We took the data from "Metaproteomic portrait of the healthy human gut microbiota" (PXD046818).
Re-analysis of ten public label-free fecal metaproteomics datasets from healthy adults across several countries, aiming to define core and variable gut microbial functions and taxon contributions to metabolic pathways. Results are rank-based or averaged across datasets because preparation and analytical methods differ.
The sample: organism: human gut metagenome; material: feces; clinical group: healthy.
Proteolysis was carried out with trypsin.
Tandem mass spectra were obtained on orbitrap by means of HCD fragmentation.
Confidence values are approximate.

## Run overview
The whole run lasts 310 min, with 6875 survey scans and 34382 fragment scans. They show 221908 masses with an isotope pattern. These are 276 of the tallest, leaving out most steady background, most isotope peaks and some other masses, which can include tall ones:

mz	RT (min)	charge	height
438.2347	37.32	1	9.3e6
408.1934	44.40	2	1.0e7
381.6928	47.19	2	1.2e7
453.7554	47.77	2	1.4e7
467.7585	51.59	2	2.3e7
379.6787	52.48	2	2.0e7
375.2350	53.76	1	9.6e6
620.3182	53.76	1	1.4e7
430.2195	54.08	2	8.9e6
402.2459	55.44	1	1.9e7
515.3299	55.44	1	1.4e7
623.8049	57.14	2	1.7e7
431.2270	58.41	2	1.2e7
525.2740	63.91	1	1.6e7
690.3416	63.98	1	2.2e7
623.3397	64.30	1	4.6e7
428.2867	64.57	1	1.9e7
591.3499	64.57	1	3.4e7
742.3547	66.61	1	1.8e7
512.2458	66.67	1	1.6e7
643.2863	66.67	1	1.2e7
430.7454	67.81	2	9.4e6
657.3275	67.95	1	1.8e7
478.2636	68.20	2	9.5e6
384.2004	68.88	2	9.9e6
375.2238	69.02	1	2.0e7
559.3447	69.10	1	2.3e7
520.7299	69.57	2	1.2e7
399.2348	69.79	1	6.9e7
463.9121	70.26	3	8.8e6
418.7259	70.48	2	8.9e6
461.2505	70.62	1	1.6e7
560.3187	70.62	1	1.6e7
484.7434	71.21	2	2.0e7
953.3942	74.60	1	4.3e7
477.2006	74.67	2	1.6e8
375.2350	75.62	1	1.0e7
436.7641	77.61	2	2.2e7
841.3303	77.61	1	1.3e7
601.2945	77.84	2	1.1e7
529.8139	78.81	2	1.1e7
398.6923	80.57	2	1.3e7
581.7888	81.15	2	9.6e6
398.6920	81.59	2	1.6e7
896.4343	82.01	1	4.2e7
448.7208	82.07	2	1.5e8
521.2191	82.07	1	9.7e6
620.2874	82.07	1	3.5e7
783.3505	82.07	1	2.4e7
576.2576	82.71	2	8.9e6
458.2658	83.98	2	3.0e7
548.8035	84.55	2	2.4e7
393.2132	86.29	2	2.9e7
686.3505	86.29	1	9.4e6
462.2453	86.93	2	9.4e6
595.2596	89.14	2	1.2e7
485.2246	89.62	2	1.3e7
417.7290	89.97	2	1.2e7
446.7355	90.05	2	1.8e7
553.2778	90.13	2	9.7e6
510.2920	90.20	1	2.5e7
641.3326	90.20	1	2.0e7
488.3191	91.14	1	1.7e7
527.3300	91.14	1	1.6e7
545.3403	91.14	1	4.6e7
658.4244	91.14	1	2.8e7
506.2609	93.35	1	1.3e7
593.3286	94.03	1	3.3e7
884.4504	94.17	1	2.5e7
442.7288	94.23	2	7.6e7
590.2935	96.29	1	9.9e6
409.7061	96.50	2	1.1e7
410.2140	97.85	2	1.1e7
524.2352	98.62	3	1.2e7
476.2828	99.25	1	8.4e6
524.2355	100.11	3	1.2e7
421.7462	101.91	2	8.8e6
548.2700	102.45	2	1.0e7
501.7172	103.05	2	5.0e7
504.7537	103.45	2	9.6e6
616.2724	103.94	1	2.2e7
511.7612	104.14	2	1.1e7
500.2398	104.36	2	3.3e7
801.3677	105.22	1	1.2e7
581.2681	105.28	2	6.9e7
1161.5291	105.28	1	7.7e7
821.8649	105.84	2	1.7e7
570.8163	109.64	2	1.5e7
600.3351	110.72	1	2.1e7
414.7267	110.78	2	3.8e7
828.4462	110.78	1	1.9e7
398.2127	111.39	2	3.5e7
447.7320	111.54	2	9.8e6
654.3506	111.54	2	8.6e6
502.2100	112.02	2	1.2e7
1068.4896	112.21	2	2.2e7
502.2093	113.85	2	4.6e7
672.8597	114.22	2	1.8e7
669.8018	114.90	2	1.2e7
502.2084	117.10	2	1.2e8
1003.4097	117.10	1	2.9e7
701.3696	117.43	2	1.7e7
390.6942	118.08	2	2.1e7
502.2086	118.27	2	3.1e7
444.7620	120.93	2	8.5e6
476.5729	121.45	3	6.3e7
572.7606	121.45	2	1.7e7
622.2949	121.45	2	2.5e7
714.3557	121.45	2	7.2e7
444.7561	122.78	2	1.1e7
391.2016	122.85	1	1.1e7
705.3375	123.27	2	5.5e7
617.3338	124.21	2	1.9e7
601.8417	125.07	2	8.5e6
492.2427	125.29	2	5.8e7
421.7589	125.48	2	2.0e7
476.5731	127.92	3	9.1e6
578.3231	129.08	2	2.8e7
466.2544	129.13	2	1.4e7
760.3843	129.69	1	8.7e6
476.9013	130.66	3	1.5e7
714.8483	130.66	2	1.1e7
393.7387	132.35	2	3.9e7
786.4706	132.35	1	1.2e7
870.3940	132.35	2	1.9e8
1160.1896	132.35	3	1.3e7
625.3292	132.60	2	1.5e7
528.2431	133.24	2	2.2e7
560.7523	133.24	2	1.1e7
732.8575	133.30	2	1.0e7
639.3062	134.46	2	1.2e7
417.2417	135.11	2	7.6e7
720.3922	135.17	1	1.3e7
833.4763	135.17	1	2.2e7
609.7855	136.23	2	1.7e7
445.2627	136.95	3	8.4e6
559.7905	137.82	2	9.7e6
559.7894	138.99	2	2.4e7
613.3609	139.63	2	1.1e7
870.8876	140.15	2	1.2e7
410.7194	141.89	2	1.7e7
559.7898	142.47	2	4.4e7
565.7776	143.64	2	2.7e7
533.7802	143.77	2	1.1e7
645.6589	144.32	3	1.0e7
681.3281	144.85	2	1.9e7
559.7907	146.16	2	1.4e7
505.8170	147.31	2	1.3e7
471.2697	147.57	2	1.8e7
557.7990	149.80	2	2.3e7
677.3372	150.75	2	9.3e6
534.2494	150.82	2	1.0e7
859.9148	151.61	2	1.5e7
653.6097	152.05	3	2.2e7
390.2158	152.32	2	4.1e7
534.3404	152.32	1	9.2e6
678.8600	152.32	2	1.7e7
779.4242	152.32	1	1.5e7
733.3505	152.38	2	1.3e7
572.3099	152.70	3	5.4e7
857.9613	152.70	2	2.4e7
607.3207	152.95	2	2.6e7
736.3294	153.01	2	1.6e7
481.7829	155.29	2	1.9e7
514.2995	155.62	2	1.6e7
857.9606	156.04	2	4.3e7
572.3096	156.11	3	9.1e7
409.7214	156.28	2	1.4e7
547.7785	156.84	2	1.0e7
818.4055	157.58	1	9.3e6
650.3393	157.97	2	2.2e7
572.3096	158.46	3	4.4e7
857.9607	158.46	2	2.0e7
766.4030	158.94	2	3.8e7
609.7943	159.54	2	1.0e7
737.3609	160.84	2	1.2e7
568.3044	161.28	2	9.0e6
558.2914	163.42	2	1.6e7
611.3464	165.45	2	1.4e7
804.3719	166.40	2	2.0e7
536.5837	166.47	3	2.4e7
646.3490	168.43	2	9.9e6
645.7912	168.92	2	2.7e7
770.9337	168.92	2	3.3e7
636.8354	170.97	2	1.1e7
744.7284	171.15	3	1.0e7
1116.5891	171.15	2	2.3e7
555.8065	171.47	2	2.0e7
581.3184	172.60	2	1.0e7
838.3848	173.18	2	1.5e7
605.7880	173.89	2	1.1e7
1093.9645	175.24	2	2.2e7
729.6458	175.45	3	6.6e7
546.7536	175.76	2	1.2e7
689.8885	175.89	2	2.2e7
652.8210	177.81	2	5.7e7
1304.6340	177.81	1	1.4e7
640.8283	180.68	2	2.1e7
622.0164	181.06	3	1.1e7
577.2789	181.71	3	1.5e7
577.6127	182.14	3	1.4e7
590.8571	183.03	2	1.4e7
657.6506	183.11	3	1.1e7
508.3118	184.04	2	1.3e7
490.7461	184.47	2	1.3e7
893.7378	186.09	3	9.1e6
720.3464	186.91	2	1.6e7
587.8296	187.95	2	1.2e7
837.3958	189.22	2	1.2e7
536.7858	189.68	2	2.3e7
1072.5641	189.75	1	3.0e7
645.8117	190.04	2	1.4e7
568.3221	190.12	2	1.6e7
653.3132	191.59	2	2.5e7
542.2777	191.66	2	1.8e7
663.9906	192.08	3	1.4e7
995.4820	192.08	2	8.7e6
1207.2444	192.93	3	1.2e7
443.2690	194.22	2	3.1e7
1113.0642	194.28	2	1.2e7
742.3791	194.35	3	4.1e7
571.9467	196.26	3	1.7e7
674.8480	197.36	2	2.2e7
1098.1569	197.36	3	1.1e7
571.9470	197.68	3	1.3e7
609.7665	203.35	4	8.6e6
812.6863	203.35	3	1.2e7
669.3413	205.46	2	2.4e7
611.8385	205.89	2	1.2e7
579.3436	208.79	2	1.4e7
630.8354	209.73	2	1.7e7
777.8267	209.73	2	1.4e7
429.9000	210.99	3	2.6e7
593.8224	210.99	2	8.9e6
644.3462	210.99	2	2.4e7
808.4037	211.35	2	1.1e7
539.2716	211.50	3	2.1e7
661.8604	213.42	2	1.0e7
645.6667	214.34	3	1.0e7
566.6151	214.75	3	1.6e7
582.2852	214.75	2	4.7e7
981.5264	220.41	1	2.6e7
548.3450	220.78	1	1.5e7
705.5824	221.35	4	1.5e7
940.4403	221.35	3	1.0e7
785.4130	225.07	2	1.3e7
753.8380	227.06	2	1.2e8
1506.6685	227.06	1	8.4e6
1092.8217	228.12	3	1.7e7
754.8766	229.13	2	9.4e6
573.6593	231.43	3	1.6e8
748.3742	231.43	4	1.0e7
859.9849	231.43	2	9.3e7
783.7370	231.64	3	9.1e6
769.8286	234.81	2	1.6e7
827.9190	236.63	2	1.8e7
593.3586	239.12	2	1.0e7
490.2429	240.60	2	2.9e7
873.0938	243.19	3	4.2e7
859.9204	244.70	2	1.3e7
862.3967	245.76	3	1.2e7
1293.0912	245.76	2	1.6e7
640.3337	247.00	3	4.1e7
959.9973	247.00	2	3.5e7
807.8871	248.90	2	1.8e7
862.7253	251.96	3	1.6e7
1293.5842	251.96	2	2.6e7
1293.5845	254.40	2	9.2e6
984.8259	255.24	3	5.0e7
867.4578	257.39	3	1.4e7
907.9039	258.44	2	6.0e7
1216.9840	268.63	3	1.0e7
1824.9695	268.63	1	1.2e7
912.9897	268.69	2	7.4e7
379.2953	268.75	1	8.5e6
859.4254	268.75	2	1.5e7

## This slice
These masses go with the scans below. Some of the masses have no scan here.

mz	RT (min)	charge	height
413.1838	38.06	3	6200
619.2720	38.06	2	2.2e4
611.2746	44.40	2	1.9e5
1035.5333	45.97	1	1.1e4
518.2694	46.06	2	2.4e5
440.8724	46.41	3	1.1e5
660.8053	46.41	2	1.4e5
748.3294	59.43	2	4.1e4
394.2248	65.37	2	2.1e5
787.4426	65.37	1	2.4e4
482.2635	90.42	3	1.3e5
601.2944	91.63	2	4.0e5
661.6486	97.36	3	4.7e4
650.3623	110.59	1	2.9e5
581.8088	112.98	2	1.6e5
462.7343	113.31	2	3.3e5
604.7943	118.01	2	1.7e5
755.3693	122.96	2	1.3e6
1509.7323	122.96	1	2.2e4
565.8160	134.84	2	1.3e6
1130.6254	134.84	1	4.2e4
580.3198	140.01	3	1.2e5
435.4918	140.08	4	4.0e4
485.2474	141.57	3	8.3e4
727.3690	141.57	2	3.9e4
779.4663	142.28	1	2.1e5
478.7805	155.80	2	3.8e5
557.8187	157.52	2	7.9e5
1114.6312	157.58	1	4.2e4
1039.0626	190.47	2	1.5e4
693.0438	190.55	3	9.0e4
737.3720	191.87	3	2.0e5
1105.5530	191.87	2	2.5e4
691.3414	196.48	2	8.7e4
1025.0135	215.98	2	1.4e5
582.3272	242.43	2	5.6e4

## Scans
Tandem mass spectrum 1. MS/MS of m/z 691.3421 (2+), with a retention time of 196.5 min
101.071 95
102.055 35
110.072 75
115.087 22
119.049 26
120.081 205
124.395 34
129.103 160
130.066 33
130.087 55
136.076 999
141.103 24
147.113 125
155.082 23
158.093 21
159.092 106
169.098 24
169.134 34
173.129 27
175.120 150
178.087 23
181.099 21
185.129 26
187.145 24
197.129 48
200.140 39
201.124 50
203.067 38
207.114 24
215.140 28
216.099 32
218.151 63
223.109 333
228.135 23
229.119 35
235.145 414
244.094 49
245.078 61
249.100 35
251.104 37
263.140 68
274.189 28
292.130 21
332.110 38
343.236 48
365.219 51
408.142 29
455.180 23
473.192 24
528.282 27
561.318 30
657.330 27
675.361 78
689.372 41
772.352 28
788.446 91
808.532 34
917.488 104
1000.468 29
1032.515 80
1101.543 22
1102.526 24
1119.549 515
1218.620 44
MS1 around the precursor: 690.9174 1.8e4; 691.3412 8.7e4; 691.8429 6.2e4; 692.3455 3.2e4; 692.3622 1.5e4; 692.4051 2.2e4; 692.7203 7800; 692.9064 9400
Possible identities:
  YVSDELNTWVR - very strong
Fragment matches: 175.12 [y(1) +R]; 274.19 [y(2) +V]; 561.32 [y(4) +TW]; 675.36 [y(5) +N]; 788.45 [y(6) +L]; 917.49 [y(7) +E]; 1032.52 [y(8) +D]; 1119.55 [y(9) +S]; 1218.62 [y(10) +V]; 263.14 [b(2) +YV]; 158.09 [y(1)-NH3]; 1101.54 [y(9)-H2O]; 1102.53 [y(9)-NH3]; 235.15 [a(2)]; 200.14 [internal LN-CO]; 203.07 [internal SD]; 216.10 [internal NT]; 228.14 [internal LN]; 245.08 [internal DE]; 332.11 [internal SDE]; 102.06 [E immonium]; 136.08 [Y immonium]; 159.09 [W immonium]

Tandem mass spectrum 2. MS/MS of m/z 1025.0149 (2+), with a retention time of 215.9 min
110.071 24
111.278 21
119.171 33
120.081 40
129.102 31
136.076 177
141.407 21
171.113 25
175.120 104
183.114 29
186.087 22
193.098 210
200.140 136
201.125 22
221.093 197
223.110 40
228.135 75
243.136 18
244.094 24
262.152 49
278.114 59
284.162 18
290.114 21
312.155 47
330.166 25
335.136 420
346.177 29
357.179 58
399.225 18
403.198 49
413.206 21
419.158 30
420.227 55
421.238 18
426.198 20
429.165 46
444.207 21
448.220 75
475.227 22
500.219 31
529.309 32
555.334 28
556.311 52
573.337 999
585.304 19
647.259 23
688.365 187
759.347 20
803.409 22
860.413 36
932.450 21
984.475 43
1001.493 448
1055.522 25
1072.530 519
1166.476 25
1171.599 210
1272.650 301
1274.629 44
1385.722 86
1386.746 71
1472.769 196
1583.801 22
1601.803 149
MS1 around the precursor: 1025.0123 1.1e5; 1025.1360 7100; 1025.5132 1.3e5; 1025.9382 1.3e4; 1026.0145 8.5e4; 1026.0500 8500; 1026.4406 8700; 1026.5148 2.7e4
Possible identities:
  GYNIESLTVAPTDDPTLSR - very strong
Fragment matches: 175.12 [y(1) +R]; 262.15 [y(2) +S]; 573.34 [y(5) +PTL]; 688.37 [y(6) +D]; 1001.49 [y(9) +PTD]; 1072.53 [y(10) +A]; 1171.60 [y(11) +V]; 1272.65 [y(12) +T]; 1385.72 [y(13) +L]; 1472.77 [y(14) +S]; 1601.80 [y(15) +E]; 221.09 [b(2) +GY]; 335.14 [b(3) +N]; 448.22 [b(4) +I]; 556.31 [y(5)-NH3]; 984.48 [y(9)-NH3]; 1583.80 [y(15)-H2O]; 860.41 [b(8)-H2O]; 193.10 [a(2)]; 420.23 [a(4)]; 171.11 [internal VA]; 183.11 [internal SL-H2O]; 200.14 [internal NI-CO]; 201.13 [internal SL]; 228.14 [internal NI]; 243.14 [internal IE]; 278.11 [internal YN]; 312.16 [internal IES-H2O]; 330.17 [internal IES]; 357.18 [internal NIE]; 399.23 [internal PTLS]; 429.17 [internal PTDD]; 136.08 [Y immonium]

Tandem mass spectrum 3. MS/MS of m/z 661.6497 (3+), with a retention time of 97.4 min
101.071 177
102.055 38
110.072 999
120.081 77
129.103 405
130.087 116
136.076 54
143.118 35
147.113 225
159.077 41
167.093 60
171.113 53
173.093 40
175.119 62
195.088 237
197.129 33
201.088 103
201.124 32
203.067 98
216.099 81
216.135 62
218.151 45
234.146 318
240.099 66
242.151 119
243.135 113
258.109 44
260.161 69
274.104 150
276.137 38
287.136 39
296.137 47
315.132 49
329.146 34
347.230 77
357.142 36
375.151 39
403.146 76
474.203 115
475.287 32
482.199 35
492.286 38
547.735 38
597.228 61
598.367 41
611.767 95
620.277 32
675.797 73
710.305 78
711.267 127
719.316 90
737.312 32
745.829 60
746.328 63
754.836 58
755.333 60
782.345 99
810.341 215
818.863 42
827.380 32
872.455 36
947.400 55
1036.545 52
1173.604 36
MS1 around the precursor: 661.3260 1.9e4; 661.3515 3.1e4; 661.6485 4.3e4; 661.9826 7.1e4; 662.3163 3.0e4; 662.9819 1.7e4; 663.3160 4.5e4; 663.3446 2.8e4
Possible identities:
  HGTADDNVHFQQSAQISK - very strong
Fragment matches: 147.11 [y(1) +K]; 234.15 [y(2) +S]; 347.23 [y(3) +I]; 475.29 [y(4) +Q]; 1036.55 [y(9)]; 1173.60 [y(10) +H]; 195.09 [b(2) +HG]; 296.14 [b(3) +T]; 482.20 [b(5) +AD]; 597.23 [b(6) +D]; 711.27 [b(7) +N]; 810.34 [b(8) +V]; 947.40 [b(9) +H]; 474.20 [b(9)^2]; 547.74 [b(10)^2 +F]; 611.77 [b(11)^2 +Q]; 675.80 [b(12)^2 +Q]; 719.32 [b(13)^2 +S]; 754.84 [b(14)^2 +A]; 818.86 [b(15)^2 +Q]; 129.10 [y(1)-H2O]; 130.09 [y(1)-NH3]; 216.14 [y(2)-H2O]; 872.46 [y(8)-NH3]; 710.31 [b(13)-H2O^2]; 745.83 [b(14)-H2O^2]; 167.09 [a(2)]; 782.35 [a(8)]; 159.08 [internal GT]; 173.09 [internal TA]; 201.12 [internal IS]; 216.10 [internal QS]; 242.15 [internal QI]; 276.14 [internal FQ]; 287.14 [internal QSA]; 329.15 [internal DNV]; 403.15 [internal TADD]; 101.07 [Q immonium]; 110.07 [H immonium]; 120.08 [F immonium]; 746.33 [b(14)-H2O^2 isotope]; 755.33 [b(14)^2 isotope]

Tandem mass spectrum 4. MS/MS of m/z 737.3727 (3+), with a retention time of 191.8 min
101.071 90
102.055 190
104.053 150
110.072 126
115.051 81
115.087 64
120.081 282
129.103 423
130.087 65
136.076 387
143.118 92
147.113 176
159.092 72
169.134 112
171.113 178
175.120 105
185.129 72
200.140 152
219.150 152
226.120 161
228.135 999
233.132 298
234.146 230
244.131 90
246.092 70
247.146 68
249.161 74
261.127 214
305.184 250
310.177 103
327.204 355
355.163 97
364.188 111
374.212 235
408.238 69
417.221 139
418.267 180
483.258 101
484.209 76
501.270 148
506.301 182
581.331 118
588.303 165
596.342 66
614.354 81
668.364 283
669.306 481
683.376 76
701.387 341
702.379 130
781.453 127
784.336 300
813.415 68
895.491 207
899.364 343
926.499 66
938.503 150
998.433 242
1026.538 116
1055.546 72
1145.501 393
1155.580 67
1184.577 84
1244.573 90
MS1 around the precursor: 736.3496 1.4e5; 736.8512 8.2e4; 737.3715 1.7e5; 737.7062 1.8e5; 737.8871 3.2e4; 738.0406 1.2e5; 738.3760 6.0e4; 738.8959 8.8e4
Possible identities:
  IGSDKLSPQEEMNLSYLASK - very strong
Fragment matches: 147.11 [y(1) +K]; 234.15 [y(2) +S]; 305.18 [y(3) +A]; 418.27 [y(4) +L]; 581.33 [y(5) +Y]; 668.36 [y(6) +S]; 781.45 [y(7) +L]; 895.49 [y(8) +N]; 1026.54 [y(9) +M]; 1155.58 [y(10) +E]; 171.11 [b(2) +IG]; 501.27 [b(5) +SDK]; 614.35 [b(6) +L]; 701.39 [b(7) +S]; 926.50 [b(9) +PQ]; 1055.55 [b(10) +E]; 1184.58 [b(11) +E]; 129.10 [y(1)-H2O]; 130.09 [y(1)-NH3]; 355.16 [b(4)-H2O]; 483.26 [b(5)-H2O]; 596.34 [b(6)-H2O]; 683.38 [b(7)-H2O]; 143.12 [a(2)]; 364.19 [internal LSY]; 484.21 [internal PQEE]; 101.07 [Q immonium]; 102.06 [E immonium]; 104.05 [M immonium]; 136.08 [Y immonium]

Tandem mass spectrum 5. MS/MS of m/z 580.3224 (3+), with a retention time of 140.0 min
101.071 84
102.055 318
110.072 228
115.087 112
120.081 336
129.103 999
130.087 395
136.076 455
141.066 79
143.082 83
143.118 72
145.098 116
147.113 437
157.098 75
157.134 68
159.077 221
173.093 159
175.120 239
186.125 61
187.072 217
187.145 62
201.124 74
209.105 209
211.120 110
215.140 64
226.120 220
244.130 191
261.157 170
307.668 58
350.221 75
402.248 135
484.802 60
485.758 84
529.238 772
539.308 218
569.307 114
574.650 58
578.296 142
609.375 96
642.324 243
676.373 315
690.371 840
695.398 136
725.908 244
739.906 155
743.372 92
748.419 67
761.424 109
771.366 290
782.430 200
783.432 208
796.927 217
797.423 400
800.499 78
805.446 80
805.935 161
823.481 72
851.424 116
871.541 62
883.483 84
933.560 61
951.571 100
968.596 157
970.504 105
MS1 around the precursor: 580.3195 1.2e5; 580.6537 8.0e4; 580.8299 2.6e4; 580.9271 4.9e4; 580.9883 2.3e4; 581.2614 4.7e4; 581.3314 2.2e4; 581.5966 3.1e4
Possible identities:
  ARGEDIEPLRLEVNK - very strong
Fragment matches: 147.11 [y(1) +K]; 261.16 [y(2) +N]; 871.54 [y(7)]; 968.60 [y(8) +P]; 484.80 [y(8)^2]; 529.24 [b(5)]; 642.32 [b(6) +I]; 771.37 [b(7) +E]; 569.31 [b(10)^2 +PLR]; 690.37 [b(12)^2 +LE]; 739.91 [b(13)^2 +V]; 796.93 [b(14)^2 +N]; 129.10 [y(1)-H2O]; 130.09 [y(1)-NH3]; 244.13 [y(2)-NH3]; 951.57 [y(8)-NH3]; 211.12 [b(2)-NH3]; 743.37 [a(7)]; 574.65 [prec-NH3^3]; 609.38 [internal PLRLE]; 102.06 [E immonium]; 797.42 [b(14)^2 isotope]

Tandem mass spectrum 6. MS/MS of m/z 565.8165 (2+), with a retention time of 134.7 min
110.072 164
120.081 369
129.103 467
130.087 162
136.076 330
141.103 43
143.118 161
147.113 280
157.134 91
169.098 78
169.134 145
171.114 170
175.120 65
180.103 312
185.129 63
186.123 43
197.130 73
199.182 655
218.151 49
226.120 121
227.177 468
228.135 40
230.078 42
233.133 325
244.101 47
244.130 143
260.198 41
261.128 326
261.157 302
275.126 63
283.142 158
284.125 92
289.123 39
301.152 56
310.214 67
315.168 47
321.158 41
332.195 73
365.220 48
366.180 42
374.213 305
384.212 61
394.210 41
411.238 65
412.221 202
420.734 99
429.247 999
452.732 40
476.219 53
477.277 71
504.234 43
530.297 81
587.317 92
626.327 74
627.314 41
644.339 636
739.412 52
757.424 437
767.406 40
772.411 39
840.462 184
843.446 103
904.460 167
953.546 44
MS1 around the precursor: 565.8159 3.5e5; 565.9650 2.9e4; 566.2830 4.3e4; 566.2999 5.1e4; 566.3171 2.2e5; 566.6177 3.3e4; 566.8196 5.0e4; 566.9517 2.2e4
Possible identities:
  ILM(+15.99)LGGTPANK - very strong
Fragment matches: 147.11 [y(1) +K]; 261.16 [y(2) +N]; 332.20 [y(3) +A]; 429.25 [y(4) +P]; 530.30 [y(5) +T]; 587.32 [y(6) +G]; 644.34 [y(7) +G]; 757.42 [y(8) +L]; 904.46 [y(9) +M(+15.99)]; 452.73 [y(9)^2]; 227.18 [b(2) +IL]; 374.21 [b(3) +M(+15.99)]; 129.10 [y(1)-H2O]; 130.09 [y(1)-NH3]; 244.13 [y(2)-NH3]; 315.17 [y(3)-NH3]; 411.24 [y(4)-H2O]; 412.22 [y(4)-NH3]; 626.33 [y(7)-H2O]; 627.31 [y(7)-NH3]; 739.41 [y(8)-H2O]; 840.46 [y(9)-CH4SO]; 420.73 [y(9)-CH4SO^2]; 953.55 [y(10)-CH4SO]; 310.21 [b(3)-CH4SO]; 199.18 [a(2)]; 141.10 [internal PA-CO]; 143.12 [internal LG-CO]; 169.10 [internal PA]; 171.11 [internal LG]; 228.14 [internal LGG]; 233.13 [internal LM(+15.99)-CO]; 261.13 [internal LM(+15.99)]; 283.14 [internal PAN]

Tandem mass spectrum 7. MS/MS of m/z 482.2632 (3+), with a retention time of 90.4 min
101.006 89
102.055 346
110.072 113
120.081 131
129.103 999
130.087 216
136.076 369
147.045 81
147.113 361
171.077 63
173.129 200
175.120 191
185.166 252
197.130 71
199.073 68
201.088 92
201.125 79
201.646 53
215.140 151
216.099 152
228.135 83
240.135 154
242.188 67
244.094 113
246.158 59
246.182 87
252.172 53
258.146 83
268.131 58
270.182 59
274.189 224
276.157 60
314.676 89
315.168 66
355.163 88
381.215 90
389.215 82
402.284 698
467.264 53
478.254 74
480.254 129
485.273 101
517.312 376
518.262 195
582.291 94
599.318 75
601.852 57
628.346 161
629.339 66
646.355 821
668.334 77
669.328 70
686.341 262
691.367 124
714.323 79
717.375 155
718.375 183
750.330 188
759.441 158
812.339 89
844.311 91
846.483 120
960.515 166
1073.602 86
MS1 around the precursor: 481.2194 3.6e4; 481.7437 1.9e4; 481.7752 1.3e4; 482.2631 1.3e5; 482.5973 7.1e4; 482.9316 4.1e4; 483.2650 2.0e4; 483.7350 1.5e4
Possible identities:
  NEKLNSLEDVRK - very strong
Fragment matches: 147.11 [y(1) +K]; 402.28 [y(3) +VR]; 201.65 [y(3)^2]; 517.31 [y(4) +D]; 646.36 [y(5) +E]; 759.44 [y(6) +L]; 960.52 [y(8) +NS]; 1073.60 [y(9) +L]; 244.09 [b(2) +NE]; 485.27 [b(4) +KL]; 599.32 [b(5) +N]; 129.10 [y(1)-H2O]; 130.09 [y(1)-NH3]; 628.35 [y(5)-H2O]; 314.68 [y(5)-H2O^2]; 315.17 [y(5)-NH3^2]; 355.16 [b(3)-NH3]; 467.26 [b(4)-H2O]; 582.29 [b(5)-NH3]; 668.33 [b(6)-H2O]; 669.33 [b(6)-NH3]; 216.10 [a(2)]; 173.13 [internal SL-CO]; 201.13 [internal SL]; 228.14 [internal LN]; 240.14 [internal EK-H2O]; 242.19 [internal KL]; 258.15 [internal EK]; 102.06 [E immonium]

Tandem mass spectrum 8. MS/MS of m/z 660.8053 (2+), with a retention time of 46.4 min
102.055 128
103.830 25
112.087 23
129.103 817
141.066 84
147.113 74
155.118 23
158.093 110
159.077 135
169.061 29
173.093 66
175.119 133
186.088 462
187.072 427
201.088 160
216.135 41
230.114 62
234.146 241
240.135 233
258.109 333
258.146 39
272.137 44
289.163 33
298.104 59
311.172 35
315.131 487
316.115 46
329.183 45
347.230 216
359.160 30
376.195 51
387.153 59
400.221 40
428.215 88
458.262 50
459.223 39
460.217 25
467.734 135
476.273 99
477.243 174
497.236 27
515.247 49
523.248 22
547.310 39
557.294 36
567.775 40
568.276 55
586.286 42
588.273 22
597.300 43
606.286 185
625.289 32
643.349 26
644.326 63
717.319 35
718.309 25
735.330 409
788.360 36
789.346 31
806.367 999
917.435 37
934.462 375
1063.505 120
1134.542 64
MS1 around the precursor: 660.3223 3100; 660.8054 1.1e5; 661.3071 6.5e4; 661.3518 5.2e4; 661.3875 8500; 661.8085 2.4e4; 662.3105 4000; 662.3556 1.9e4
Possible identities:
  ADAEKAEETSNR - very strong
Fragment matches: 175.12 [y(1) +R]; 289.16 [y(2) +N]; 376.20 [y(3) +S]; 477.24 [y(4) +T]; 606.29 [y(5) +E]; 735.33 [y(6) +E]; 806.37 [y(7) +A]; 934.46 [y(8) +K]; 467.73 [y(8)^2]; 1063.51 [y(9) +E]; 1134.54 [y(10) +A]; 567.78 [y(10)^2]; 625.29 [y(11)^2 +D]; 187.07 [b(2) +AD]; 258.11 [b(3) +A]; 387.15 [b(4) +E]; 515.25 [b(5) +K]; 586.29 [b(6) +A]; 158.09 [y(1)-NH3]; 272.14 [y(2)-NH3]; 460.22 [y(4)-NH3]; 588.27 [y(5)-H2O]; 717.32 [y(6)-H2O]; 718.31 [y(6)-NH3]; 359.16 [y(6)-H2O^2]; 788.36 [y(7)-H2O]; 789.35 [y(7)-NH3]; 917.44 [y(8)-NH3]; 523.25 [y(9)-H2O^2]; 169.06 [b(2)-H2O]; 497.24 [b(5)-H2O]; 568.28 [b(6)-H2O]; 159.08 [a(2)]; 230.11 [a(3)]; 173.09 [internal AE-CO]; 201.09 [internal AE]; 240.14 [internal EK-H2O]; 258.15 [internal EK]; 298.10 [internal DAE-H2O]; 311.17 [internal AEK-H2O]; 316.12 [internal DAE]; 329.18 [internal AEK]; 400.22 [internal AEKA]; 102.06 [E immonium]; 112.09 [R-NH3 immonium]

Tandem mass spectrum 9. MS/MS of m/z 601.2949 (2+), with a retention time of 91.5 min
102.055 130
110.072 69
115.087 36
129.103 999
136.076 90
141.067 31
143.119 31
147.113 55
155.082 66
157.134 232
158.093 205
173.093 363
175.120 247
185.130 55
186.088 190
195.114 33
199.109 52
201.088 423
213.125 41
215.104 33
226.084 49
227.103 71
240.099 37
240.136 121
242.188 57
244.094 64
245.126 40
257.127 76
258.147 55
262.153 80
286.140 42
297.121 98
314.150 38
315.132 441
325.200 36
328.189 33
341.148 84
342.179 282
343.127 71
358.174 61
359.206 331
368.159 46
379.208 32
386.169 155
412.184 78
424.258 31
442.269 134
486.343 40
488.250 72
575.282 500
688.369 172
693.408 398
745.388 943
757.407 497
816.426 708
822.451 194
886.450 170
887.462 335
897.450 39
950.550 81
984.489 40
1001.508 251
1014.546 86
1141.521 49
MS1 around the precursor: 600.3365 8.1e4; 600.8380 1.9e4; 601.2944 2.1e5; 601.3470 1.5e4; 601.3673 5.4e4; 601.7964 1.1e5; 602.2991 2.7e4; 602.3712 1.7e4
Possible identities:
  AENAAGISEPSR - very strong
Fragment matches: 175.12 [y(1) +R]; 262.15 [y(2) +S]; 359.21 [y(3) +P]; 488.25 [y(4) +E]; 575.28 [y(5) +S]; 688.37 [y(6) +I]; 745.39 [y(7) +G]; 816.43 [y(8) +A]; 887.46 [y(9) +A]; 1001.51 [y(10) +N]; 201.09 [b(2) +AE]; 315.13 [b(3) +N]; 386.17 [b(4) +A]; 158.09 [y(1)-NH3]; 245.13 [y(2)-NH3]; 342.18 [y(3)-NH3]; 984.49 [y(10)-NH3]; 297.12 [b(3)-H2O]; 368.16 [b(4)-H2O]; 173.09 [a(2)]; 358.17 [a(4)]; 186.09 [internal NA]; 199.11 [internal EP-CO]; 226.08 [internal EN-H2O]; 227.10 [internal EP]; 240.14 [internal GIS-H2O]; 244.09 [internal EN]; 257.13 [internal NAA]; 258.15 [internal GIS]; 314.15 [internal NAAG]; 102.06 [E immonium]

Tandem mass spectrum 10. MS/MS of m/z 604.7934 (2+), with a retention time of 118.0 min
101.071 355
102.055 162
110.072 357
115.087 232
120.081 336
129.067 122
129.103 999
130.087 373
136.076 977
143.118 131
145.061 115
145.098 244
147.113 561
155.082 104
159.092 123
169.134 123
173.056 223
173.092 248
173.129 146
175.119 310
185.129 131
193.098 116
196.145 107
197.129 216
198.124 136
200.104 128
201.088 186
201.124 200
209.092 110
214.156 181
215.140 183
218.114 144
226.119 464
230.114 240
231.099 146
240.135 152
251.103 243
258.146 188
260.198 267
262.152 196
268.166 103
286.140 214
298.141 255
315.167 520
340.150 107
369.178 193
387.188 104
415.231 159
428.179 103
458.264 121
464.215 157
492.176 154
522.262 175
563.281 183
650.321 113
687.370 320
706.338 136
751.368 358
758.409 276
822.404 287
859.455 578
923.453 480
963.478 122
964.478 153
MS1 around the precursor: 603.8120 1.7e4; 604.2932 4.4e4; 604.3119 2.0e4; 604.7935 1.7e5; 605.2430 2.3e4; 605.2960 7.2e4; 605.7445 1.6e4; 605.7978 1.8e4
Possible identities:
  DGITATQM(+15.99)DIK - very strong
Fragment matches: 147.11 [y(1) +K]; 260.20 [y(2) +I]; 522.26 [y(4) +M(+15.99)D]; 650.32 [y(5) +Q]; 751.37 [y(6) +T]; 822.40 [y(7) +A]; 923.45 [y(8) +T]; 173.06 [b(2) +DG]; 286.14 [b(3) +I]; 387.19 [b(4) +T]; 129.10 [y(1)-H2O]; 130.09 [y(1)-NH3]; 458.26 [y(4)-CH4SO]; 687.37 [y(6)-CH4SO]; 758.41 [y(7)-CH4SO]; 859.46 [y(8)-CH4SO]; 369.18 [b(4)-H2O]; 145.06 [a(2)]; 258.15 [a(3)]; 492.18 [internal TQM(+15.99)D]; 101.07 [Q immonium]

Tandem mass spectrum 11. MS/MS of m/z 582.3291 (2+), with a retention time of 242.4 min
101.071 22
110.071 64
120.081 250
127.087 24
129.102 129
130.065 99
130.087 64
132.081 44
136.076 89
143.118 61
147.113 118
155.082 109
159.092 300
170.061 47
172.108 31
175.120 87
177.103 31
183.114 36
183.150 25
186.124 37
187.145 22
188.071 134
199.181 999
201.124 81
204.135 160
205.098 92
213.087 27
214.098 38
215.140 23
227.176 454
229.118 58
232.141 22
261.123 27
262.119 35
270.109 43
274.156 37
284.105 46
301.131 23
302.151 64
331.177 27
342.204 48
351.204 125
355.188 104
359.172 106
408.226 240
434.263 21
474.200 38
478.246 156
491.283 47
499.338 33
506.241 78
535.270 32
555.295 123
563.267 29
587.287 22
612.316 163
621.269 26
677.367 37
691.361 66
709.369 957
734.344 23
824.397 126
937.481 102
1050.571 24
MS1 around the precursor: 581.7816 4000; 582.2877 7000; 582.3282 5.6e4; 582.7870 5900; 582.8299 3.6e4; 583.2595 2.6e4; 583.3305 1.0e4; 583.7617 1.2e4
Possible identities:
  LLLDPGFGFGK - weak
  IILDPGFGFGK - weak
These differ only by I and L, which have the same mass.
Fragment matches, taking the likeliest candidate: 147.11 [y(1) +K]; 204.14 [y(2) +G]; 351.20 [y(3) +F]; 408.23 [y(4) +G]; 555.30 [y(5) +F]; 612.32 [y(6) +G]; 709.37 [y(7) +P]; 355.19 [y(7)^2]; 824.40 [y(8) +D]; 937.48 [y(9) +L]; 1050.57 [y(10) +L]; 227.18 [b(2) +LL]; 129.10 [y(1)-H2O]; 130.09 [y(1)-NH3]; 186.12 [y(2)-H2O]; 199.18 [a(2)]; 127.09 [internal PG-CO]; 155.08 [internal PG]; 177.10 [internal GF-CO]; 201.12 [internal LD-CO]; 205.10 [internal GF]; 213.09 [internal DP]; 229.12 [internal LD]; 262.12 [internal GFG]; 270.11 [internal DPG]; 302.15 [internal PGF]; 342.20 [internal LLD]; 359.17 [internal PGFG]; 506.24 [internal PGFGF]; 563.27 [internal PGFGFG]; 120.08 [F immonium]

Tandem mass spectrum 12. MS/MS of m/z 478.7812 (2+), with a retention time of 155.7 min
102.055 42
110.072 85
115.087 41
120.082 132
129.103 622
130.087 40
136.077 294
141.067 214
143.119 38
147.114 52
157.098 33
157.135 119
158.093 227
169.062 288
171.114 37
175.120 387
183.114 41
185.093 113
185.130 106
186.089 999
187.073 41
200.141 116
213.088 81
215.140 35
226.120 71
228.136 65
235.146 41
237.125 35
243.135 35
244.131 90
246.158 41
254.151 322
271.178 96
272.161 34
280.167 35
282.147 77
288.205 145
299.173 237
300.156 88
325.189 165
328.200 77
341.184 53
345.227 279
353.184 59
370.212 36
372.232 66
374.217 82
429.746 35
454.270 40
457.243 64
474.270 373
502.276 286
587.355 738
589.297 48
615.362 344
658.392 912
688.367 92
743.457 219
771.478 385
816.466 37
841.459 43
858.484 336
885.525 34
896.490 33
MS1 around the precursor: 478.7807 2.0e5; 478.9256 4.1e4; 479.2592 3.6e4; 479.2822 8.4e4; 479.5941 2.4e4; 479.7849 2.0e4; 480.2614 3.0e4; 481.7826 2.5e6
Possible identities:
  ANLAIQ(+0.98)GLR - very strong
Fragment matches: 175.12 [y(1) +R]; 288.21 [y(2) +L]; 345.23 [y(3) +G]; 474.27 [y(4) +Q(+0.98)]; 587.36 [y(5) +I]; 658.39 [y(6) +A]; 771.48 [y(7) +L]; 885.53 [y(8) +N]; 186.09 [b(2) +AN]; 299.17 [b(3) +L]; 370.21 [b(4) +A]; 328.20 [y(3)-NH3]; 457.24 [y(4)-NH3]; 169.06 [b(2)-NH3]; 282.15 [b(3)-NH3]; 353.18 [b(4)-NH3]; 158.09 [a(2)]; 271.18 [a(3)]; 143.12 [internal GL-CO]; 157.14 [internal LA-CO]; 171.11 [internal GL]; 185.13 [internal LA]; 187.07 [internal Q(+0.98)G]; 200.14 [internal NL-CO]; 215.14 [internal IQ(+0.98)-CO]; 228.14 [internal NL]; 243.14 [internal IQ(+0.98)]; 300.16 [internal IQ(+0.98)G]

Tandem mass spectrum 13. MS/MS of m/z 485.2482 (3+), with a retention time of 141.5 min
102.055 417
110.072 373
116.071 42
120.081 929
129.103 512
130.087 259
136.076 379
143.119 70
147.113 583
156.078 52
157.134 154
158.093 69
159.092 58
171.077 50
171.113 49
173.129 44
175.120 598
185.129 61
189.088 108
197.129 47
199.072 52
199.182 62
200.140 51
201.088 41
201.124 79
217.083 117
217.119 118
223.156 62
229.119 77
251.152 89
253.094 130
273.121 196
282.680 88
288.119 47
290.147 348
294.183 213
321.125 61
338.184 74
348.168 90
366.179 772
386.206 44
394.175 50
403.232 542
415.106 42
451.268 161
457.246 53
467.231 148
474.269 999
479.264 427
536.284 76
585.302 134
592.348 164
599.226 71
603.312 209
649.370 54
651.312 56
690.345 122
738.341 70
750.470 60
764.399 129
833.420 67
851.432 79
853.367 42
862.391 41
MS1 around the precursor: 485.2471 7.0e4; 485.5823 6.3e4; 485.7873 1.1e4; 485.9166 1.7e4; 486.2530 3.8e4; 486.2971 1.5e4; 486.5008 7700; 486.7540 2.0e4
Possible identities:
  LDHLIGDSEAIDR - very strong
Fragment matches: 175.12 [y(1) +R]; 290.15 [y(2) +D]; 403.23 [y(3) +I]; 474.27 [y(4) +A]; 603.31 [y(5) +E]; 690.35 [y(6) +S]; 862.39 [y(8) +GD]; 229.12 [b(2) +LD]; 366.18 [b(3) +H]; 479.26 [b(4) +L]; 592.35 [b(5) +I]; 649.37 [b(6) +G]; 764.40 [b(7) +D]; 851.43 [b(8) +S]; 158.09 [y(1)-NH3]; 273.12 [y(2)-NH3]; 386.21 [y(3)-NH3]; 457.25 [y(4)-NH3]; 585.30 [y(5)-H2O]; 348.17 [b(3)-H2O]; 833.42 [b(8)-H2O]; 201.12 [a(2)]; 338.18 [a(3)]; 451.27 [a(4)]; 143.12 [internal IG-CO]; 157.13 [internal AI-CO]; 171.11 [internal IG]; 185.13 [internal AI]; 189.09 [internal SE-CO]; 199.07 [internal SE-H2O]; 201.09 [internal EA]; 217.08 [internal SE]; 223.16 [internal HL-CO]; 251.15 [internal HL]; 253.09 [internal DH]; 288.12 [internal SEA]; 102.06 [E immonium]; 110.07 [H immonium]

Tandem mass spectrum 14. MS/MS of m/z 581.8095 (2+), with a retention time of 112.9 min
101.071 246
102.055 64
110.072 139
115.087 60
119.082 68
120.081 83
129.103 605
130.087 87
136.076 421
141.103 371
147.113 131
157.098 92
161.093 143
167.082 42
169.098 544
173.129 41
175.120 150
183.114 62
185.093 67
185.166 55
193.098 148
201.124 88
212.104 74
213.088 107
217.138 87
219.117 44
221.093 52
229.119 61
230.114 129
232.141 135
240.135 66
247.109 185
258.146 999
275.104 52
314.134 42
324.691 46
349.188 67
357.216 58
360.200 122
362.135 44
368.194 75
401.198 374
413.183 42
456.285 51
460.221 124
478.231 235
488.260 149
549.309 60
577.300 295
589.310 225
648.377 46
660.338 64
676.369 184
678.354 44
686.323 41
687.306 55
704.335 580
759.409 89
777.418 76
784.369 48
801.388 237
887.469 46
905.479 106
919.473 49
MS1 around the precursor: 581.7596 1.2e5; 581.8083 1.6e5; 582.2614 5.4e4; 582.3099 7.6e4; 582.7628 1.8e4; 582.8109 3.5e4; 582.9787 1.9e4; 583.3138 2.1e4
Possible identities:
  GYKEVVTQPAA - very strong
Fragment matches: 161.09 [y(2) +AA]; 258.15 [y(3) +P]; 221.09 [b(2) +GY]; 349.19 [b(3) +K]; 478.23 [b(4) +E]; 577.30 [b(5) +V]; 676.37 [b(6) +V]; 777.42 [b(7) +T]; 905.48 [b(8) +Q]; 240.14 [y(3)-H2O]; 368.19 [y(4)-H2O]; 460.22 [b(4)-H2O]; 759.41 [b(7)-H2O]; 887.47 [b(8)-H2O]; 193.10 [a(2)]; 549.31 [a(5)]; 648.38 [a(6)]; 357.22 [internal KEV]; 456.29 [internal KEVV]; 101.07 [Q immonium]; 102.06 [E immonium]; 136.08 [Y immonium]

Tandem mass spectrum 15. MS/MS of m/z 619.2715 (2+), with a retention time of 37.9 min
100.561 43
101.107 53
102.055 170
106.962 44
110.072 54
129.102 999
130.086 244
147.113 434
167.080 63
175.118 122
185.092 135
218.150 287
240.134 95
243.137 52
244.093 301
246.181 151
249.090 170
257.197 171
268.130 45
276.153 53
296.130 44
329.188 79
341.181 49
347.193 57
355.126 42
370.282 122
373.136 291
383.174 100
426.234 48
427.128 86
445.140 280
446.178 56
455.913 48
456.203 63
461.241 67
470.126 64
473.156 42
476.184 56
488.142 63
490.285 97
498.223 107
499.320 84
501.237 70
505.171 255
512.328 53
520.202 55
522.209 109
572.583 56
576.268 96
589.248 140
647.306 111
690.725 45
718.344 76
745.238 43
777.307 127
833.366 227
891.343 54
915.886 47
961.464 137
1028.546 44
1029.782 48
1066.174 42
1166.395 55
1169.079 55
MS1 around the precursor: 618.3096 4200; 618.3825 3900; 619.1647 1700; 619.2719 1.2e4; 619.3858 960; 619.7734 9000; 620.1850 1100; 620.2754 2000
Possible identities:
  M(+15.99)EKDAADNEAK - very strong
Fragment matches: 147.11 [y(1) +K]; 218.15 [y(2) +A]; 347.19 [y(3) +E]; 461.24 [y(4) +N]; 576.27 [y(5) +D]; 647.31 [y(6) +A]; 718.34 [y(7) +A]; 833.37 [y(8) +D]; 961.46 [y(9) +K]; 520.20 [b(4)]; 296.13 [b(5)^2 +A]; 777.31 [b(7) +AD]; 891.34 [b(8) +N]; 446.18 [b(8)^2]; 129.10 [y(1)-H2O]; 130.09 [y(1)-NH3]; 329.19 [y(3)-H2O]; 341.18 [b(3)-CH4SO]; 249.09 [a(2)]; 373.14 [internal DAAD]; 101.11 [K immonium]; 102.06 [E immonium]

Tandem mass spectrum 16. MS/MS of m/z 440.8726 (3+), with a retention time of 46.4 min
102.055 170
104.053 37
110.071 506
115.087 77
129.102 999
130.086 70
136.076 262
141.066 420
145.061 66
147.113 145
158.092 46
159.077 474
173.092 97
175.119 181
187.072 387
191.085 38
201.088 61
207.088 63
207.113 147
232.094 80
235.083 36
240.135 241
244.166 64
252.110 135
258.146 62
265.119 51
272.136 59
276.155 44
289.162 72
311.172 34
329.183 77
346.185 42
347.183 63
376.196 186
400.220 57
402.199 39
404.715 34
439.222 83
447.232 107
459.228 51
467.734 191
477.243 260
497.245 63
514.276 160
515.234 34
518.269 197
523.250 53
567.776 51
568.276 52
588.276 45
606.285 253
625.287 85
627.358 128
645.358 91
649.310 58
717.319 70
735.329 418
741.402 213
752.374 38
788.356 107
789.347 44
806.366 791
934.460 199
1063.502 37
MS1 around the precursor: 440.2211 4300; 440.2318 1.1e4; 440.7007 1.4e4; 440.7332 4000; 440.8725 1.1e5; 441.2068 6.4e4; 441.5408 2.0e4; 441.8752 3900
The same neutral mass as scan 8, at another charge and at about the same time. Recurring here: that scan's y(5), y(6), y(7), y(8), y(8)^2, y(9), y(10)^2 and y(11)^2.
Possible identities:
  ADAEKAEETSNR - very strong
Fragment matches: 175.12 [y(1) +R]; 289.16 [y(2) +N]; 376.20 [y(3) +S]; 477.24 [y(4) +T]; 606.29 [y(5) +E]; 735.33 [y(6) +E]; 806.37 [y(7) +A]; 934.46 [y(8) +K]; 467.73 [y(8)^2]; 1063.50 [y(9) +E]; 567.78 [y(10)^2 +A]; 625.29 [y(11)^2 +D]; 187.07 [b(2) +AD]; 158.09 [y(1)-NH3]; 272.14 [y(2)-NH3]; 459.23 [y(4)-H2O]; 588.28 [y(5)-H2O]; 717.32 [y(6)-H2O]; 788.36 [y(7)-H2O]; 789.35 [y(7)-NH3]; 523.25 [y(9)-H2O^2]; 568.28 [b(6)-H2O]; 159.08 [a(2)]; 173.09 [internal AE-CO]; 201.09 [internal AE]; 240.14 [internal EK-H2O]; 258.15 [internal EK]; 311.17 [internal AEK-H2O]; 329.18 [internal AEK]; 400.22 [internal AEKA]; 102.06 [E immonium]

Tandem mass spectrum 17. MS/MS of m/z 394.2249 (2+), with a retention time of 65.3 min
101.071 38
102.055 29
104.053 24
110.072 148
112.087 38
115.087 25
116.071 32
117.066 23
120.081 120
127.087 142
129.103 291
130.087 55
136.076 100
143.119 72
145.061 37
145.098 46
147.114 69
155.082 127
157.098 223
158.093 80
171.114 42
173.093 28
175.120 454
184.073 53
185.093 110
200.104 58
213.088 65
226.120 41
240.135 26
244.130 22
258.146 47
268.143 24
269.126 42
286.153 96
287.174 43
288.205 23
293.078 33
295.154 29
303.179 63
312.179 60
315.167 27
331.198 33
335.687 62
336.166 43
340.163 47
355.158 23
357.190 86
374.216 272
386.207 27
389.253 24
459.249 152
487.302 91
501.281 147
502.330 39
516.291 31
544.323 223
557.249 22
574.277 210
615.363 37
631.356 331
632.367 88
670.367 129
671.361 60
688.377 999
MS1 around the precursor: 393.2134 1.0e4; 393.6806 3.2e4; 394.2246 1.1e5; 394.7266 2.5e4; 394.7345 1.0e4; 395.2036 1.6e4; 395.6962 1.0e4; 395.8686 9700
Possible identities:
  VGSGLAQR - very strong
Fragment matches: 175.12 [y(1) +R]; 303.18 [y(2) +Q]; 374.22 [y(3) +A]; 487.30 [y(4) +L]; 544.32 [y(5) +G]; 631.36 [y(6) +S]; 688.38 [y(7) +G]; 157.10 [b(2) +VG]; 244.13 [b(3) +S]; 158.09 [y(1)-NH3]; 286.15 [y(2)-NH3]; 357.19 [y(3)-NH3]; 670.37 [y(7)-H2O]; 335.69 [y(7)-H2O^2]; 226.12 [b(3)-H2O]; 129.10 [a(2)]; 117.07 [internal GS-CO]; 143.12 [internal GL-CO]; 145.06 [internal GS]; 171.11 [internal GL]; 200.10 [internal AQ]; 240.14 [internal SGL-H2O]; 258.15 [internal SGL]; 315.17 [internal GSGL]; 101.07 [Q immonium]; 112.09 [R-NH3 immonium]

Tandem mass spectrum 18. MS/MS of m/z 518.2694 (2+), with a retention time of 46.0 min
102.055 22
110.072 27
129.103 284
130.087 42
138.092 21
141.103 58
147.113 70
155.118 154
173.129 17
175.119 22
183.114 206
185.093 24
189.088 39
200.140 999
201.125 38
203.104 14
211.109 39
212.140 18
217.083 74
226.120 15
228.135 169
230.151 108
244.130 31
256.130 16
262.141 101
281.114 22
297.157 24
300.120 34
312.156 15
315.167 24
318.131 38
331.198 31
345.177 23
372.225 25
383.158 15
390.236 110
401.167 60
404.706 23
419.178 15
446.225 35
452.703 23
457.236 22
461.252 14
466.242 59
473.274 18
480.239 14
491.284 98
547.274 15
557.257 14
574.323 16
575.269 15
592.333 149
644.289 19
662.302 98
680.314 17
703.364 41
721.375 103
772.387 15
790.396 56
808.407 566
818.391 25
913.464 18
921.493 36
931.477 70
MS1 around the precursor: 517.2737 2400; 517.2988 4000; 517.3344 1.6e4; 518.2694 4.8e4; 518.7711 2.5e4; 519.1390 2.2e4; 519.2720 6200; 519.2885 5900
Possible identities:
  NLSETTKDK - very strong
Fragment matches: 147.11 [y(1) +K]; 262.14 [y(2) +D]; 390.24 [y(3) +K]; 491.28 [y(4) +T]; 592.33 [y(5) +T]; 721.38 [y(6) +E]; 808.41 [y(7) +S]; 404.71 [y(7)^2]; 921.49 [y(8) +L]; 461.25 [y(8)^2]; 228.14 [b(2) +NL]; 315.17 [b(3) +S]; 129.10 [y(1)-H2O]; 130.09 [y(1)-NH3]; 244.13 [y(2)-H2O]; 372.23 [y(3)-H2O]; 473.27 [y(4)-H2O]; 574.32 [y(5)-H2O]; 703.36 [y(6)-H2O]; 790.40 [y(7)-H2O]; 211.11 [b(2)-NH3]; 297.16 [b(3)-H2O]; 200.14 [a(2)]; 173.13 [internal LS-CO]; 183.11 [internal LS-H2O]; 185.09 [internal TT-H2O]; 189.09 [internal SE-CO]; 201.13 [internal LS]; 203.10 [internal TT]; 212.14 [internal TK-H2O]; 217.08 [internal SE]; 230.15 [internal TK]; 300.12 [internal SET-H2O]; 318.13 [internal SET]; 331.20 [internal TTK]; 345.18 [internal TKD]; 419.18 [internal SETT]; 446.23 [internal TTKD]; 102.06 [E immonium]

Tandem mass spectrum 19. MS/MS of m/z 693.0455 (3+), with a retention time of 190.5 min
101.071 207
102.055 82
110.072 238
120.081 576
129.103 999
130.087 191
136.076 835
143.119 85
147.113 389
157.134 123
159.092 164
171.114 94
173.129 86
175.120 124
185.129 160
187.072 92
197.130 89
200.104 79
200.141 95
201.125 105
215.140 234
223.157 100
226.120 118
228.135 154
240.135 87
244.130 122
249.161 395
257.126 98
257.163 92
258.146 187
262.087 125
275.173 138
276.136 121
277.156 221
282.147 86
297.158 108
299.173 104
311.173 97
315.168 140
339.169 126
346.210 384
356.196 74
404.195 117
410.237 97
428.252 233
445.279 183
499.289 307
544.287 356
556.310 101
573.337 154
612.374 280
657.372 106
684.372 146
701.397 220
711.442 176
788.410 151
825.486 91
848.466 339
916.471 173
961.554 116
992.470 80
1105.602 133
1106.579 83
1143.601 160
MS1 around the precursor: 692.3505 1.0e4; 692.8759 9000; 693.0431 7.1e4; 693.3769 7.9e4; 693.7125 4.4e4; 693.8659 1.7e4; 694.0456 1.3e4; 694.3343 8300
Possible identities:
  ADKIAIVNM(+15.99)GSLFQQVAQK - very strong
Fragment matches: 147.11 [y(1) +K]; 275.17 [y(2) +Q]; 346.21 [y(3) +A]; 445.28 [y(4) +V]; 573.34 [y(5) +Q]; 701.40 [y(6) +Q]; 848.47 [y(7) +F]; 961.55 [y(8) +L]; 1105.60 [y(10) +GS]; 187.07 [b(2) +AD]; 315.17 [b(3) +K]; 428.25 [b(4) +I]; 499.29 [b(5) +A]; 612.37 [b(6) +I]; 711.44 [b(7) +V]; 825.49 [b(8) +N]; 129.10 [y(1)-H2O]; 130.09 [y(1)-NH3]; 257.16 [y(2)-H2O]; 258.15 [y(2)-NH3]; 556.31 [y(5)-NH3]; 684.37 [y(6)-NH3]; 297.16 [b(3)-H2O]; 143.12 [internal VA-CO]; 157.13 [internal IA-CO]; 171.11 [internal VA]; 173.13 [internal SL-CO]; 185.13 [internal IA]; 200.10 [internal AQ]; 200.14 [internal QV-CO]; 201.13 [internal SL]; 228.14 [internal QV]; 244.13 [internal DK]; 257.13 [internal QQ]; 262.09 [internal NM(+15.99)]; 276.14 [internal FQ]; 299.17 [internal QVA]; 356.20 [internal QQV]; 404.20 [internal FQQ]; 101.07 [Q immonium]; 120.08 [F immonium]

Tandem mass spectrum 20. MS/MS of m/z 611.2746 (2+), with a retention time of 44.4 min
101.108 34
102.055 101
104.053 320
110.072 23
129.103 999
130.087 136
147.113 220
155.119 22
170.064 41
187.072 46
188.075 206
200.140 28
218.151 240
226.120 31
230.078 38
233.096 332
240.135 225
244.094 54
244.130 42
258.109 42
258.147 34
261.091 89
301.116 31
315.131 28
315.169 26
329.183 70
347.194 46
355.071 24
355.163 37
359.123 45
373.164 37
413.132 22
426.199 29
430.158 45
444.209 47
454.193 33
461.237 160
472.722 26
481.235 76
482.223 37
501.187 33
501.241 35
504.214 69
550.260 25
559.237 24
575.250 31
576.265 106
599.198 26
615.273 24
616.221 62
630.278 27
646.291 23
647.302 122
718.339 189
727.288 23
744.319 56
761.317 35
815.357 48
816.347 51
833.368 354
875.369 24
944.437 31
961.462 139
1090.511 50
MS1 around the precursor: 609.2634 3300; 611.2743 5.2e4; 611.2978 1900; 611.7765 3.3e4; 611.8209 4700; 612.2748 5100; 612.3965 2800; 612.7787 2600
Against scan 15, the neutral mass is about 15.99 Da lighter. The peaks in common include scan 15's y(2), y(3), y(4), y(5), y(6), y(7), y(8) and y(9). Moved by the same mass: that scan's b(4) to 504.21, b(7) to 761.32.
Possible identities:
  MEKDAADNEAK - very strong
Fragment matches: 147.11 [y(1) +K]; 218.15 [y(2) +A]; 347.19 [y(3) +E]; 461.24 [y(4) +N]; 576.27 [y(5) +D]; 647.30 [y(6) +A]; 718.34 [y(7) +A]; 833.37 [y(8) +D]; 961.46 [y(9) +K]; 481.24 [y(9)^2]; 1090.51 [y(10) +E]; 261.09 [b(2) +ME]; 504.21 [b(4) +KD]; 575.25 [b(5) +A]; 646.29 [b(6) +A]; 761.32 [b(7) +D]; 129.10 [y(1)-H2O]; 130.09 [y(1)-NH3]; 200.14 [y(2)-H2O]; 329.18 [y(3)-H2O]; 444.21 [y(4)-NH3]; 559.24 [y(5)-NH3]; 630.28 [y(6)-NH3]; 815.36 [y(8)-H2O]; 816.35 [y(8)-NH3]; 944.44 [y(9)-NH3]; 472.72 [y(9)-NH3^2]; 315.13 [b(6)-NH3^2]; 233.10 [a(2)]; 187.07 [internal DA]; 230.08 [internal DN]; 240.14 [internal EK-H2O]; 244.09 [internal NE]; 244.13 [internal KD]; 258.11 [internal DAA]; 258.15 [internal EK]; 301.12 [internal ADN]; 315.17 [internal KDA]; 359.12 [internal DNE]; 430.16 [internal ADNE]; 101.11 [K immonium]; 102.06 [E immonium]; 104.05 [M immonium]

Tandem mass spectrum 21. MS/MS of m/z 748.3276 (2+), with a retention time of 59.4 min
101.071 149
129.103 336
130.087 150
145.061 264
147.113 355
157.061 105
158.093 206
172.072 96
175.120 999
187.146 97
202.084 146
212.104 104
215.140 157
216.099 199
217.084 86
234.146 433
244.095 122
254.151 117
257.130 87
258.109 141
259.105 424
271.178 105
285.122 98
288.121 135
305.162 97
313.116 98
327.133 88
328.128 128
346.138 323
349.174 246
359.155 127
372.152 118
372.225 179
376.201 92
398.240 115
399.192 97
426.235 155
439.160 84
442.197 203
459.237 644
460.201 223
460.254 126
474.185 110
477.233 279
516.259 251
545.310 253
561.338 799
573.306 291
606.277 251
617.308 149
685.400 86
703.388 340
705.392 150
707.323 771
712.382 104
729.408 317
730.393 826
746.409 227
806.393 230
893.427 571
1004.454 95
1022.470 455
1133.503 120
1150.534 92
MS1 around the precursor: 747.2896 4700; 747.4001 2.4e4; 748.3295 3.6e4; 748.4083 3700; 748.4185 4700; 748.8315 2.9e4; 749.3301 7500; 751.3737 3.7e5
Possible identities:
  SGNSQESVTEQDSK - very strong
Fragment matches: 147.11 [y(1) +K]; 234.15 [y(2) +S]; 349.17 [y(3) +D]; 477.23 [y(4) +Q]; 606.28 [y(5) +E]; 707.32 [y(6) +T]; 806.39 [y(7) +V]; 893.43 [y(8) +S]; 1022.47 [y(9) +E]; 1150.53 [y(10) +Q]; 145.06 [b(2) +SG]; 259.11 [b(3) +N]; 346.14 [b(4) +S]; 129.10 [y(1)-H2O]; 130.09 [y(1)-NH3]; 460.20 [y(4)-NH3]; 1004.45 [y(9)-H2O]; 1133.50 [y(10)-NH3]; 328.13 [b(4)-H2O]; 359.16 [internal TEQ]; 474.19 [internal TEQD]; 101.07 [Q immonium]

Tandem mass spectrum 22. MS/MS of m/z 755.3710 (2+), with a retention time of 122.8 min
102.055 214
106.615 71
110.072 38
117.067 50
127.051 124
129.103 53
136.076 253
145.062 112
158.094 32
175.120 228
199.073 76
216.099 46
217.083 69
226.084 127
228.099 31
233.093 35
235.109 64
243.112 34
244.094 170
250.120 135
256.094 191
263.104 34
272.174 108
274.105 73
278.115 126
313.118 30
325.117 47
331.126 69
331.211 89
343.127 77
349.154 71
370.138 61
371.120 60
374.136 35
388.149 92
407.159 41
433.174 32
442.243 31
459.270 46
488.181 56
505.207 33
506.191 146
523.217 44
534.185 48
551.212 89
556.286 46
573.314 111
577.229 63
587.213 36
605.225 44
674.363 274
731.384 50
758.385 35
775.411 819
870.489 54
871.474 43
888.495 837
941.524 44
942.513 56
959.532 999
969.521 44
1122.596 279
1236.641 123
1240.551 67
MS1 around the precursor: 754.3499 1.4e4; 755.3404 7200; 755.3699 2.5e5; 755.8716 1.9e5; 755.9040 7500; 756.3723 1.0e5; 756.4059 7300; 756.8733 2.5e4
Possible identities:
  GSENYALTTNQGVR - very strong
Fragment matches: 175.12 [y(1) +R]; 331.21 [y(3) +GV]; 459.27 [y(4) +Q]; 573.31 [y(5) +N]; 674.36 [y(6) +T]; 775.41 [y(7) +T]; 888.50 [y(8) +L]; 959.53 [y(9) +A]; 1122.60 [y(10) +Y]; 1236.64 [y(11) +N]; 145.06 [b(2) +GS]; 274.11 [b(3) +E]; 388.15 [b(4) +N]; 551.21 [b(5) +Y]; 158.09 [y(1)-NH3]; 442.24 [y(4)-NH3]; 556.29 [y(5)-NH3]; 758.39 [y(7)-NH3]; 870.49 [y(8)-H2O]; 871.47 [y(8)-NH3]; 941.52 [y(9)-H2O]; 942.51 [y(9)-NH3]; 127.05 [b(2)-H2O]; 256.09 [b(3)-H2O]; 370.14 [b(4)-H2O]; 371.12 [b(4)-NH3]; 534.19 [b(5)-NH3]; 605.23 [b(6)-NH3]; 117.07 [a(2)]; 523.22 [a(5)]; 199.07 [internal SE-H2O]; 216.10 [internal TN]; 217.08 [internal SE]; 226.08 [internal EN-H2O]; 235.11 [internal YA]; 243.11 [internal NQ]; 244.09 [internal EN]; 250.12 [internal NY-CO]; 278.12 [internal NY]; 313.12 [internal SEN-H2O]; 331.13 [internal SEN]; 349.15 [internal NYA]; 407.16 [internal ENY]; 102.06 [E immonium]; 136.08 [Y immonium]

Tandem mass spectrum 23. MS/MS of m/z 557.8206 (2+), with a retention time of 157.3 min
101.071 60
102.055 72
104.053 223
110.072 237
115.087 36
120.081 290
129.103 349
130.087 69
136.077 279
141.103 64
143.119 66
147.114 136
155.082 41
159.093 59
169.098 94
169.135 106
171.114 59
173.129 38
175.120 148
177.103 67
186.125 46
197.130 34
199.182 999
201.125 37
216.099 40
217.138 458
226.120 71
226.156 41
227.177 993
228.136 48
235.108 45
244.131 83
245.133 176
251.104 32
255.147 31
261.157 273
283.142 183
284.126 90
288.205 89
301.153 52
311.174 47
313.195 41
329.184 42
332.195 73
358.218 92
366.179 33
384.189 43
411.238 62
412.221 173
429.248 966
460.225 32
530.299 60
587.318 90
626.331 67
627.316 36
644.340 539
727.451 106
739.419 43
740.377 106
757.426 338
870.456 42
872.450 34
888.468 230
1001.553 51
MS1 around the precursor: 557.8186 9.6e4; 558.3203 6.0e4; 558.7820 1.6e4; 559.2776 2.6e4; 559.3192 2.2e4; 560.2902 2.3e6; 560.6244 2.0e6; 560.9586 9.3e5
Against scan 6, this peptide measures about 15.99 Da lighter. The peaks in common include that scan's y(1), y(2), y(3), y(4), y(5), y(6), y(7) and y(8). Shifted by that mass: that scan's b(3) to 358.22, y(9) to 888.47.
Possible identities:
  ILMLGGTPANK - very strong
Fragment matches: 147.11 [y(1) +K]; 261.16 [y(2) +N]; 332.20 [y(3) +A]; 429.25 [y(4) +P]; 530.30 [y(5) +T]; 587.32 [y(6) +G]; 644.34 [y(7) +G]; 757.43 [y(8) +L]; 888.47 [y(9) +M]; 1001.55 [y(10) +L]; 227.18 [b(2) +IL]; 358.22 [b(3) +M]; 129.10 [y(1)-H2O]; 130.09 [y(1)-NH3]; 244.13 [y(2)-NH3]; 411.24 [y(4)-H2O]; 412.22 [y(4)-NH3]; 626.33 [y(7)-H2O]; 627.32 [y(7)-NH3]; 739.42 [y(8)-H2O]; 870.46 [y(9)-H2O]; 199.18 [a(2)]; 141.10 [internal PA-CO]; 143.12 [internal LG-CO]; 169.10 [internal PA]; 171.11 [internal LG]; 216.10 [internal GGT]; 217.14 [internal LM-CO]; 228.14 [internal LGG]; 245.13 [internal LM]; 283.14 [internal PAN]; 329.18 [internal LGGT]; 384.19 [internal TPAN]; 104.05 [M immonium]

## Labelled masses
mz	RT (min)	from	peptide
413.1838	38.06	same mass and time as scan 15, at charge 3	M(+15.99)EKDAADNEAK
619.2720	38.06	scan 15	M(+15.99)EKDAADNEAK
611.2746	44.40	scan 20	MEKDAADNEAK
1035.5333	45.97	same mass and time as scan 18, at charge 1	NLSETTKDK
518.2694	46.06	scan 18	NLSETTKDK
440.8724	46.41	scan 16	ADAEKAEETSNR
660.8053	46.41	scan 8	ADAEKAEETSNR
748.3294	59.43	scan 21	SGNSQESVTEQDSK
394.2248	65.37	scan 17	VGSGLAQR
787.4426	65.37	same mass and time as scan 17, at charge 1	VGSGLAQR
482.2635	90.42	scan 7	NEKLNSLEDVRK
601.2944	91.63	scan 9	AENAAGISEPSR
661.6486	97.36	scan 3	HGTADDNVHFQQSAQISK
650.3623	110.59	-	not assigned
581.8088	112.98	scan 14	GYKEVVTQPAA
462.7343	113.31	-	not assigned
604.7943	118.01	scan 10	DGITATQM(+15.99)DIK
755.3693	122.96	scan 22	GSENYALTTNQGVR
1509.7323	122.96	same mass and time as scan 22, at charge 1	GSENYALTTNQGVR
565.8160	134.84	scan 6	ILM(+15.99)LGGTPANK
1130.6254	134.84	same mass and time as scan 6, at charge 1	ILM(+15.99)LGGTPANK
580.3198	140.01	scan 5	ARGEDIEPLRLEVNK
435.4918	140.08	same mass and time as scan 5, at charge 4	ARGEDIEPLRLEVNK
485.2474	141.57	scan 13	LDHLIGDSEAIDR
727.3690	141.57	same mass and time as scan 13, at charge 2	LDHLIGDSEAIDR
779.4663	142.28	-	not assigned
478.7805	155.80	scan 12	ANLAIQ(+0.98)GLR
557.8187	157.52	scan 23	ILMLGGTPANK
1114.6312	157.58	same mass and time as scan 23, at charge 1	ILMLGGTPANK
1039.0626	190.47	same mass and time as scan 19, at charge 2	ADKIAIVNM(+15.99)GSLFQQVAQK
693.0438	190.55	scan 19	ADKIAIVNM(+15.99)GSLFQQVAQK
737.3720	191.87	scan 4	IGSDKLSPQEEMNLSYLASK
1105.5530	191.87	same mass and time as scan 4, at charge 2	IGSDKLSPQEEMNLSYLASK
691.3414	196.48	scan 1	YVSDELNTWVR
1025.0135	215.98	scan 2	GYNIESLTVAPTDDPTLSR
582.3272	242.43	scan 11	LLLDPGFGFGK (I or L uncertain)